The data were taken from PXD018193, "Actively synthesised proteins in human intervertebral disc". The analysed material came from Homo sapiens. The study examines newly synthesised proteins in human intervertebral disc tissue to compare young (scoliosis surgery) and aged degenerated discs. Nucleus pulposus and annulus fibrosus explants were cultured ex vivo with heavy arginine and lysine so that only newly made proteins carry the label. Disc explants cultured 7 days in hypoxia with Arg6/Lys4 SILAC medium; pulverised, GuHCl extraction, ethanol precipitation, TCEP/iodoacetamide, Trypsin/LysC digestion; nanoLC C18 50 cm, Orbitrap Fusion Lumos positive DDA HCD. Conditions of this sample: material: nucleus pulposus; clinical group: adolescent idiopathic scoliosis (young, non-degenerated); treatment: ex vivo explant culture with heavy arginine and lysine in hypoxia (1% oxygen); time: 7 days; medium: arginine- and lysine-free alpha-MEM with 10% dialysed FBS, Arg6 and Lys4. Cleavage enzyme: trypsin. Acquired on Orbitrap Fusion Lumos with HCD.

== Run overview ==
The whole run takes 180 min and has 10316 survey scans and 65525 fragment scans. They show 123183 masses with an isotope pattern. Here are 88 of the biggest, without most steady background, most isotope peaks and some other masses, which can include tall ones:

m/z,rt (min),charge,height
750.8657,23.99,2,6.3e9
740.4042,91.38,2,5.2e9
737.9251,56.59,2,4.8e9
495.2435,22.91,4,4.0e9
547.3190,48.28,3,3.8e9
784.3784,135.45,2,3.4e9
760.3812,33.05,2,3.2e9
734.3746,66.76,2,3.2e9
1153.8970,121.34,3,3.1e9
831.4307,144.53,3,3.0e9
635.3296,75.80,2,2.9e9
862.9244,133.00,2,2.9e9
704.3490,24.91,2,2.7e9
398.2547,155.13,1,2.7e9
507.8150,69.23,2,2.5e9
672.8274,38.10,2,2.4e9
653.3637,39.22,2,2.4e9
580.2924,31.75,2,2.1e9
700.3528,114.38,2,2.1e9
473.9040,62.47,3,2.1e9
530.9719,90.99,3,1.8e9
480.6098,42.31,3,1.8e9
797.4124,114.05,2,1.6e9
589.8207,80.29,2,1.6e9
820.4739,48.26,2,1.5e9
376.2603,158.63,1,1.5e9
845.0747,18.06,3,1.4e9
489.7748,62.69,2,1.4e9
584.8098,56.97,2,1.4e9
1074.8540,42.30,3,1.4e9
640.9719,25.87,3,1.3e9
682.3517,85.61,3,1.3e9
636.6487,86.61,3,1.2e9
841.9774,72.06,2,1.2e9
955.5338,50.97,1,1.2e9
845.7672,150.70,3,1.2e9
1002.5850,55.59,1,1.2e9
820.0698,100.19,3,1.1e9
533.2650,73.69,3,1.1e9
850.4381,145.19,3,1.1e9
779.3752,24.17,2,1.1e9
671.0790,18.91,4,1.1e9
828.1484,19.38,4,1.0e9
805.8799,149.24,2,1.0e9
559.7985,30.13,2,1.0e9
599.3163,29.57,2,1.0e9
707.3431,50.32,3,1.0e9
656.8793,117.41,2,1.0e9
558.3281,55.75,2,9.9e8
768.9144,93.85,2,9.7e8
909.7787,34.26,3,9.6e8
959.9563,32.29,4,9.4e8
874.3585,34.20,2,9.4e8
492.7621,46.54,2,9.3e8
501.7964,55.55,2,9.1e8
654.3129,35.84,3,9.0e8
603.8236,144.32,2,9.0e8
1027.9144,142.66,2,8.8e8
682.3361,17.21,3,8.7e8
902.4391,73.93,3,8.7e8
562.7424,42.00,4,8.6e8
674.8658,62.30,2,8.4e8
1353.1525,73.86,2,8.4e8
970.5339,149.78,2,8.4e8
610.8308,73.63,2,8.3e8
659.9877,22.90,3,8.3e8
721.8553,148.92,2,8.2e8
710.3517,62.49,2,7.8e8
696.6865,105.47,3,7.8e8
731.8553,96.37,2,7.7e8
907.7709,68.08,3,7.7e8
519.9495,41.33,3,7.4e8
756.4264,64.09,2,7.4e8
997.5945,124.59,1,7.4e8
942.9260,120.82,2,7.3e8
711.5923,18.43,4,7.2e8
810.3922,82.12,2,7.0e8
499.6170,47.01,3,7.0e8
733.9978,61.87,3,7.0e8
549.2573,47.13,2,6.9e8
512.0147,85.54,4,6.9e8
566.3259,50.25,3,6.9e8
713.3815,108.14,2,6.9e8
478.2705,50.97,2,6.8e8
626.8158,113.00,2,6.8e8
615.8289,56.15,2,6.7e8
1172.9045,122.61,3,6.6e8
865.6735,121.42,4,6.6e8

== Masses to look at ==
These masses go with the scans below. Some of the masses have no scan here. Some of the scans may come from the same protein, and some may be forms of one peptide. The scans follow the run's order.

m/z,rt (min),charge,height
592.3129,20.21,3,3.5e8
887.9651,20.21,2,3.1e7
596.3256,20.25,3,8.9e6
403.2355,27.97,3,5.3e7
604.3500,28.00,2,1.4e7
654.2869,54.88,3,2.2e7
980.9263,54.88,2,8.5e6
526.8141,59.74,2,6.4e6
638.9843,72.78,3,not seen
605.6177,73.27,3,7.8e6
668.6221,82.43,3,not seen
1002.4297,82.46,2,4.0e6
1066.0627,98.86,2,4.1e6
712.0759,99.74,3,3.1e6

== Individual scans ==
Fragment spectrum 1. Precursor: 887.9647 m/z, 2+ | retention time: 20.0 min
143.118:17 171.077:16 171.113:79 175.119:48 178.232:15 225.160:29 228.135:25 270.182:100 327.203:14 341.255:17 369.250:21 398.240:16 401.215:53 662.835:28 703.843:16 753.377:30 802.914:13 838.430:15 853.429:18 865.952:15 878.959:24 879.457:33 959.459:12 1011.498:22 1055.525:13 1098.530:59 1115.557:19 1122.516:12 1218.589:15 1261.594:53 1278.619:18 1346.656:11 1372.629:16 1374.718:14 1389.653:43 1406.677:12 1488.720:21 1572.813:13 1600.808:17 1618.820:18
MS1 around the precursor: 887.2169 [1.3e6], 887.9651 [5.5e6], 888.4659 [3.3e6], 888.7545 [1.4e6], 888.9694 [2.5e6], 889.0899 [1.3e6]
Assigned peaks: y1 = 175.119; y3 = 401.215; y10 = 1115.557; y11 = 1278.619; y12 = 1406.677; y12++ = 703.843; y13++ = 753.377; y14++ = 802.914; y15++ = 838.430; b2 = 171.113; b3 = 270.182; b4 = 369.250; b13 = 1374.718; b15 = 1600.808; y7-NH3 = 853.429; y9-NH3 = 1011.498; y10-NH3 = 1098.530; y11-NH3 = 1261.594; y12-NH3 = 1389.653; y13-NH3 = 1488.720; a2 = 143.118; a4 = 341.255; a15 = 1572.813; prec-H2O++ = 878.959; prec-NH3++ = 879.457; int. VQ = 228.135; int. VVQ = 327.203; int. AVVQ = 398.240
Call: VAVVQYSGTGQQRPER, 0.99
Protein: Collagen alpha-1(VI) chain (COL6A1, P12109)

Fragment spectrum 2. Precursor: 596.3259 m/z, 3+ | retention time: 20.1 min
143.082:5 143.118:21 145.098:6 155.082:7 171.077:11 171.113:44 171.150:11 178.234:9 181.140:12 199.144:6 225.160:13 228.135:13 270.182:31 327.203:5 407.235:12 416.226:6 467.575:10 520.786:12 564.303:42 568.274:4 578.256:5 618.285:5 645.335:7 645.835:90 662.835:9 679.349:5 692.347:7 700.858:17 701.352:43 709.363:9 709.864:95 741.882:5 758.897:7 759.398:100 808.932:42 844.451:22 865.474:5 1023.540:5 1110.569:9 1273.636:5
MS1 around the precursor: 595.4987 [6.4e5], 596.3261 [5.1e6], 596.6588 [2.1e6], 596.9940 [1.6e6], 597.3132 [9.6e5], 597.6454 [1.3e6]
Relative to scan 1, this peptide measures about 12.04 Da heavier. Recurring here: that scan's b2 and b3. Moved by the same mass, divided by the ion's charge: scan 1's y12++ to 709.864, y13++ to 759.398, y14++ to 808.932, y15++ to 844.451.
Assigned peaks: y1 = 181.140; y3 = 407.235; y9++ = 520.786; y10++ = 564.303; y11++ = 645.835; y12++ = 709.864; y13++ = 759.398; y14++ = 808.932; y15++ = 844.451; b2 = 171.113; b3 = 270.182; y7-NH3 = 865.474; y9-NH3 = 1023.540; y10-NH3 = 1110.569; y11-NH3 = 1273.636; y12-H2O++ = 700.858; y12-NH3++ = 701.352; a2 = 143.118; int. VV-CO = 171.150; int. VV = 199.144; int. VQ = 228.135; int. VVQ = 327.203
Call: VAVVQYSGTGQQR[Label:13C(6)]PER[Label:13C(6)], 0.99
Protein: Collagen alpha-1(VI) chain (COL6A1, P12109)

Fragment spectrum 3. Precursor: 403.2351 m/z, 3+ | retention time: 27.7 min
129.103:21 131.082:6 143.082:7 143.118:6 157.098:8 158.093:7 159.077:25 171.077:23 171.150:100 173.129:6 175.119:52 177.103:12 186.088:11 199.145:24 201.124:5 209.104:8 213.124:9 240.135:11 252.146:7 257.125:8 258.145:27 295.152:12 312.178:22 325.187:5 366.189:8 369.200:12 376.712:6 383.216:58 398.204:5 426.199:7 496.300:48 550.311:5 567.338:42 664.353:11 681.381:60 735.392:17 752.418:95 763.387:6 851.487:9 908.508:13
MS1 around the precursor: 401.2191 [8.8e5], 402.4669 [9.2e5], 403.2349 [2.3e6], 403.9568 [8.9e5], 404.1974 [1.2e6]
Assigned peaks: y1 = 175.119; y2 = 312.178; y3 = 383.216; y4 = 496.300; y5 = 567.338; y6 = 681.381; y7 = 752.418; y7++ = 376.712; y8 = 851.487; y9 = 908.508; b2 = 199.145; y1-NH3 = 158.093; y2-NH3 = 295.152; y3-NH3 = 366.189; y5-NH3 = 550.311; y6-NH3 = 664.353; y7-NH3 = 735.392; a2 = 171.150; int. GV-CO = 129.103; int. TG-CO = 131.082; int. GV = 157.098; int. TG = 159.077; int. VT-CO = 173.129; int. AN = 186.088; int. VT = 201.124; int. AH = 209.104; int. VTG-H2O = 240.135; int. ANA = 257.125; int. VTG = 258.145
Call: VVTGVANALAHR, 0.99
Protein: Hemoglobin fetal subunit beta (P02081, Bos taurus) (or a close relative), a common contaminant

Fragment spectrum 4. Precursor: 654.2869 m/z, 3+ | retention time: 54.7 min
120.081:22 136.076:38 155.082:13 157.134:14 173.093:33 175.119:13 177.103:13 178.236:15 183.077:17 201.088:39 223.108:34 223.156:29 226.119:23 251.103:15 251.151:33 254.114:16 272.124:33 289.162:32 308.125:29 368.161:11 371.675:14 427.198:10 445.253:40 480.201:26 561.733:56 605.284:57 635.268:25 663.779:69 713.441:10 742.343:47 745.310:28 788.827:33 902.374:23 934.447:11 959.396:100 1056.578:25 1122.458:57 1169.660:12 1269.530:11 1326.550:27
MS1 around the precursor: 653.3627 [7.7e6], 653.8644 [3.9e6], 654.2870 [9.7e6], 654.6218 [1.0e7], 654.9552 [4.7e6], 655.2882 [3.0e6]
Assigned peaks: y1 = 175.119; y3 = 289.162; y5 = 445.253; y6 = 605.284; y7 = 742.343; y7++ = 371.675; y8 = 902.374; y9 = 959.396; y9++ = 480.201; y10 = 1122.458; y10++ = 561.733; y11 = 1269.530; y11++ = 635.268; y12 = 1326.550; y12++ = 663.779; y13++ = 745.310; y14++ = 788.827; b2 = 201.088; b3 = 272.124; b2-H2O = 183.077; b3-H2O = 254.114; a2 = 173.093; int. SY-CO = 223.108; int. SY = 251.103; int. SYG = 308.125; int. YGF = 368.161; imm(F) = 120.081; imm(Y) = 136.076
Call: EAALSYGFYGC[Carbamidomethyl]HC[Carbamidomethyl]GVGGR, 0.99
Protein: Phospholipase A2, membrane associated (PLA2G2A, P14555)

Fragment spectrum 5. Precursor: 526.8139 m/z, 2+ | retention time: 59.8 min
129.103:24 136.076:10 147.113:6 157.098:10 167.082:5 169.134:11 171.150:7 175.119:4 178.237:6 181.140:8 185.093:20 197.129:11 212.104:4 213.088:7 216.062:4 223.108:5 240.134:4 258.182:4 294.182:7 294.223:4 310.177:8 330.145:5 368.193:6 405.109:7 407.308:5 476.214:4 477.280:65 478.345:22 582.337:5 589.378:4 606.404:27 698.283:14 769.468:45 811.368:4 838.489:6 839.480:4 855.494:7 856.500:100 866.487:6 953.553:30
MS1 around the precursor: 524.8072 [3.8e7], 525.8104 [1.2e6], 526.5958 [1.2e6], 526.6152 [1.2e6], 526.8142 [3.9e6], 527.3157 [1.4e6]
Assigned peaks: y1 = 181.140; y2 = 294.223; y3 = 407.308; y4 = 478.345; y5 = 606.404; y6 = 769.468; y7 = 856.500; y8 = 953.553; y8++ = 477.280; b2 = 197.129; y5-NH3 = 589.378; y7-H2O = 838.489; y7-NH3 = 839.480; a2 = 169.134; int. PS-CO = 157.098; int. PS-H2O = 167.082; int. PS = 185.093; int. PSYQ = 476.214; imm(Y) = 136.076
Call: VPSYQALLR[Label:13C(6)], 0.99
Protein: Collagen alpha-1(VI) chain (COL6A1, P12109)

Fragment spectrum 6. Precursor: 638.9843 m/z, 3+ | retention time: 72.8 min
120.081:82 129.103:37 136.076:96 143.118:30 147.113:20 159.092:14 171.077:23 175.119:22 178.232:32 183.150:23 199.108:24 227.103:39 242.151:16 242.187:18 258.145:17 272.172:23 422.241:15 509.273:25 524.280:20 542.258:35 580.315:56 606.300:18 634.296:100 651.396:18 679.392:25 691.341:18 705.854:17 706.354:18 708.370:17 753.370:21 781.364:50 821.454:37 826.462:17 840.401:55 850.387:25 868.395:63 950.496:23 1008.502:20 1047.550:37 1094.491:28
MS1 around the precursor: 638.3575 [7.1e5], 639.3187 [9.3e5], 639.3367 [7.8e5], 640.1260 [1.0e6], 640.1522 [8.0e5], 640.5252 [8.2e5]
Assigned peaks: y1 = 147.113; y3 = 422.241; y4 = 509.273; y5 = 580.315; y6 = 708.370; y7 = 821.454; y8 = 950.496; y9 = 1047.550; y9++ = 524.280; y12++ = 705.854; b5 = 634.296; b6 = 781.364; b7 = 868.395; b9 = 1094.491; y1-H2O = 129.103; y2-NH3 = 258.145; y6-NH3 = 691.341; b7-H2O = 850.387; a5 = 606.300; a6 = 753.370; a7 = 840.401; int. PE-CO = 199.108; int. PE = 227.103; int. LQ = 242.151; imm(F) = 120.081; y12++ isotope = 706.354
Call: [Carbamidomethyl]-RFGSEFSPELQASFQK, 0.50 / RFGSE[Carbamidomethyl]FSPELQASFQK, 0.10 / something unlisted, 0.40
Protein: Hemoglobin fetal subunit beta (P02081, Bos taurus) (or a close relative), a common contaminant, if the peptide is right

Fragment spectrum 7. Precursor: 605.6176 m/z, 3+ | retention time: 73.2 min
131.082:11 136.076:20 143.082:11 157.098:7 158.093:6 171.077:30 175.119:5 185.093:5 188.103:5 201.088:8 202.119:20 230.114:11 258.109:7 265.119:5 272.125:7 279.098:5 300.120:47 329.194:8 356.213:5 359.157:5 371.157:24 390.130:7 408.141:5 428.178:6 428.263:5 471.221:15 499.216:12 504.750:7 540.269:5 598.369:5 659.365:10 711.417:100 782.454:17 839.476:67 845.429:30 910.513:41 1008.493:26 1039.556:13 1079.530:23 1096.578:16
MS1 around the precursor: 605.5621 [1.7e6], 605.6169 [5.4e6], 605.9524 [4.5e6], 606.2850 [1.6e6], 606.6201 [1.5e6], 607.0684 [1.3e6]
Assigned peaks: y1 = 175.119; y5 = 659.365; y7 = 845.429; y8 = 1008.493; y8++ = 504.750; y9 = 1079.530; y9++ = 540.269; b2 = 230.114; b3 = 359.157; y1-NH3 = 158.093; a1 = 131.082; a2 = 202.119; int. EYD-H2O = 390.130; int. EYD = 408.141; imm(Y) = 136.076
Call: [Carbamidomethyl]-TAEYDVAYGESHLFR, 0.65 / something unlisted, 0.35
Protein: Collagen alpha-1(VI) chain (COL6A1, P12109), if the peptide is right

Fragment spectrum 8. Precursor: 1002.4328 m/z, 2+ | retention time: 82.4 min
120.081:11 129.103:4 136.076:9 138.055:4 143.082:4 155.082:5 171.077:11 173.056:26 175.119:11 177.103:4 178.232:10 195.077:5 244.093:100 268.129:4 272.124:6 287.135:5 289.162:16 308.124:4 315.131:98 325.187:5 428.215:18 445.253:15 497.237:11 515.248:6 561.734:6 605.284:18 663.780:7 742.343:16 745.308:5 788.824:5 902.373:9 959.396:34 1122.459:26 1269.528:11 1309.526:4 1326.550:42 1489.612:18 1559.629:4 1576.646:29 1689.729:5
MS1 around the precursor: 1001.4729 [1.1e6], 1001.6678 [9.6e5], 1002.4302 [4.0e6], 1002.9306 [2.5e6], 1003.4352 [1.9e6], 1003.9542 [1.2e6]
Relative to scan 4, this peptide measures about 43.01 Da heavier. Recurring here: scan 4's y9, y10, y10++, y11, y12, y12++, y13++ and y14++. Moved by the same mass: that scan's b2 to 244.093, b3 to 315.131.
Assigned peaks: y1 = 175.119; y3 = 289.162; y5 = 445.253; y6 = 605.284; y7 = 742.343; y8 = 902.373; y9 = 959.396; y10 = 1122.459; y10++ = 561.734; y11 = 1269.528; y12 = 1326.550; y12++ = 663.780; y13 = 1489.612; y13++ = 745.308; y14 = 1576.646; y14++ = 788.824; y15 = 1689.729; b1 = 173.056; b2 = 244.093; b3 = 315.131; b4 = 428.215; b5 = 515.248; y12-NH3 = 1309.526; b5-H2O = 497.237; a3 = 287.135; int. AA = 143.082; int. SYG = 308.124; imm(F) = 120.081; imm(Y) = 136.076
Call: [Carbamyl]-EAALSYGFYGC[Carbamidomethyl]HC[Carbamidomethyl]GVGGR, 0.90
Protein: Phospholipase A2, membrane associated (PLA2G2A, P14555)

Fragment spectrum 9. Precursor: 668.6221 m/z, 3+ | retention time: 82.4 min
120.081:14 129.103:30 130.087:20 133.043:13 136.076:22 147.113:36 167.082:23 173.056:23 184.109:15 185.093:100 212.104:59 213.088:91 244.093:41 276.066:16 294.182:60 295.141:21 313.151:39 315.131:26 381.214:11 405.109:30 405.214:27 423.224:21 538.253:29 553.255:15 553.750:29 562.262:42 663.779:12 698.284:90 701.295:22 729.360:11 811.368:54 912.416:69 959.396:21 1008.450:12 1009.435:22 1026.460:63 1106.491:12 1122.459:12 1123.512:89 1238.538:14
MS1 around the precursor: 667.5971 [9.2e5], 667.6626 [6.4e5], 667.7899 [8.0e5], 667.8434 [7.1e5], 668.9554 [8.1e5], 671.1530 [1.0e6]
Assigned peaks: y9 = 959.396; y10 = 1122.459; y12++ = 663.779; b1 = 173.056; b2 = 244.093; b3 = 315.131; imm(F) = 120.081; imm(C(cam)) = 133.043; imm(Y) = 136.076
Call: [Carbamyl]-EAALSYGFYGC[Carbamidomethyl]HC[Carbamidomethyl]GVGGR, 0.40 / something unlisted, 0.60
Protein: Phospholipase A2, membrane associated (PLA2G2A, P14555), if the peptide is right

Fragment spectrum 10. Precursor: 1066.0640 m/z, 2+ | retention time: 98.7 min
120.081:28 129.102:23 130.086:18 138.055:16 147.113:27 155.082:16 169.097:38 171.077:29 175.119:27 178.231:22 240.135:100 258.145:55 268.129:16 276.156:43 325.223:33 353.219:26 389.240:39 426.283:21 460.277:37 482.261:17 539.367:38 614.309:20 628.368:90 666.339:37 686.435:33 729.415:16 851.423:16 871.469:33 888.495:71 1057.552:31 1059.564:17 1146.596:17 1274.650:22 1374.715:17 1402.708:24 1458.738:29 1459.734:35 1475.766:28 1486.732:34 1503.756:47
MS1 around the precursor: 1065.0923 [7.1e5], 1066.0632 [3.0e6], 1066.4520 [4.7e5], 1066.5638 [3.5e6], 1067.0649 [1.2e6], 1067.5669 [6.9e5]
Assigned peaks: y1 = 147.113; y2 = 276.156; y3 = 389.240; y4 = 460.277; y6 = 628.368; y7 = 729.415; b3 = 426.283; b4 = 539.367; b5 = 686.435; b7 = 888.495; b9 = 1059.564; b10 = 1146.596; b11 = 1274.650; b12++ = 666.339; b13 = 1402.708; b14 = 1503.756; y1-H2O = 129.102; y1-NH3 = 130.086; y2-H2O = 258.145; b7-NH3 = 871.469; b14-NH3 = 1486.732; a13 = 1374.715; a14 = 1475.766; prec-NH3++ = 1057.552; int. PA = 169.097; int. PAA = 240.135; int. PAAI = 353.219; int. PAAIE = 482.261; imm(F) = 120.081
Call: [Carbamyl]-RLLLFSDGNSQGATPAAIEK, 0.60 / something unlisted, 0.40
Protein: Collagen alpha-1(VI) chain (COL6A1, P12109), if the peptide is right

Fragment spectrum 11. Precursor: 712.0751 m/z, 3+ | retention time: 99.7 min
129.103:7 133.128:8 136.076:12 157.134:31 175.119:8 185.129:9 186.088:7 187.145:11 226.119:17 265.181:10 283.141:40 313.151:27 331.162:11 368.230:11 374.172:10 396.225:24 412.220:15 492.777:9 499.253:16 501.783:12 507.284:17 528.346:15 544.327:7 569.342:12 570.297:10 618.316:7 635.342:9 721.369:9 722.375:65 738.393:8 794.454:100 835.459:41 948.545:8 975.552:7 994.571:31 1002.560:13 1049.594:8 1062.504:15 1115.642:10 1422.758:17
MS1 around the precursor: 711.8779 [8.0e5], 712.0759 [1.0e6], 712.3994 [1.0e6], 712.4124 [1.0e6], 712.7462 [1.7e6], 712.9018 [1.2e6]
Assigned peaks: y3 = 265.181; y5 = 507.284; y6 = 635.342; y7 = 722.375; y8 = 835.459; y9 = 948.545; y10 = 1049.594; y13 = 1422.758; y18++ = 975.552; b2 = 185.129; y1-H2O = 133.128; y6-NH3 = 618.316; a2 = 157.134; int. PGQ = 283.141; int. PFE = 374.172; int. LPGQ = 396.225; int. PGQLK[Label:2H(4)] = 528.346
Call: ALPGQLK[Label:2H(4)]PFETLLSQNQGGK[Label:2H(4)], 0.90
Protein: Glutathione S-transferase P (GSTP1, P09211)

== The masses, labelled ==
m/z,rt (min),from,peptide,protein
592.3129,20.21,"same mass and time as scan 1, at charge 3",VAVVQYSGTGQQRPER,COL6A1
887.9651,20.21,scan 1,VAVVQYSGTGQQRPER,COL6A1
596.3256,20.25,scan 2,VAVVQYSGTGQQR[Label:13C(6)]PER[Label:13C(6)],COL6A1
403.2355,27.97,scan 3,VVTGVANALAHR,"Hemoglobin fetal subunit beta (P02081) of Bos taurus (or a close relative), a contaminant"
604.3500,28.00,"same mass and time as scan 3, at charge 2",VVTGVANALAHR,"Hemoglobin fetal subunit beta (P02081) of Bos taurus (or a close relative), a contaminant"
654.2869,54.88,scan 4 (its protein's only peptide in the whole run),EAALSYGFYGC[Carbamidomethyl]HC[Carbamidomethyl]GVGGR,PLA2G2A (rests on one peptide)
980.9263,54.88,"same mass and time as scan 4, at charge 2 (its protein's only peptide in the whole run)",EAALSYGFYGC[Carbamidomethyl]HC[Carbamidomethyl]GVGGR,PLA2G2A (rests on one peptide)
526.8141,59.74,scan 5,VPSYQALLR[Label:13C(6)],COL6A1
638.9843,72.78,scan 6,[Carbamidomethyl]-RFGSEFSPELQASFQK (uncertain),"Hemoglobin fetal subunit beta (P02081) of Bos taurus (or a close relative), a contaminant, if the peptide is right"
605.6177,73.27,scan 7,[Carbamidomethyl]-TAEYDVAYGESHLFR (uncertain),"COL6A1, if the peptide is right"
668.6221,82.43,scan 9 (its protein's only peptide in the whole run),[Carbamyl]-EAALSYGFYGC[Carbamidomethyl]HC[Carbamidomethyl]GVGGR (only a guess),"PLA2G2A, if the peptide is right (rests on one peptide)"
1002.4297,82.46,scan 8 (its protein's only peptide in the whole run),[Carbamyl]-EAALSYGFYGC[Carbamidomethyl]HC[Carbamidomethyl]GVGGR,PLA2G2A (rests on one peptide)
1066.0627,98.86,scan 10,[Carbamyl]-RLLLFSDGNSQGATPAAIEK (uncertain),"COL6A1, if the peptide is right"
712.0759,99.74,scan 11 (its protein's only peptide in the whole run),ALPGQLK[Label:2H(4)]PFETLLSQNQGGK[Label:2H(4)],GSTP1 (rests on one peptide)

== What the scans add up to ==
- Scans 1, 2 and 5: 2 peptides of Collagen alpha-1(VI) chain (COL6A1, P12109). These scans cover residues 873-888 and 1006-1014 of its 1028 residues. Scans 7 and 10 may belong here too.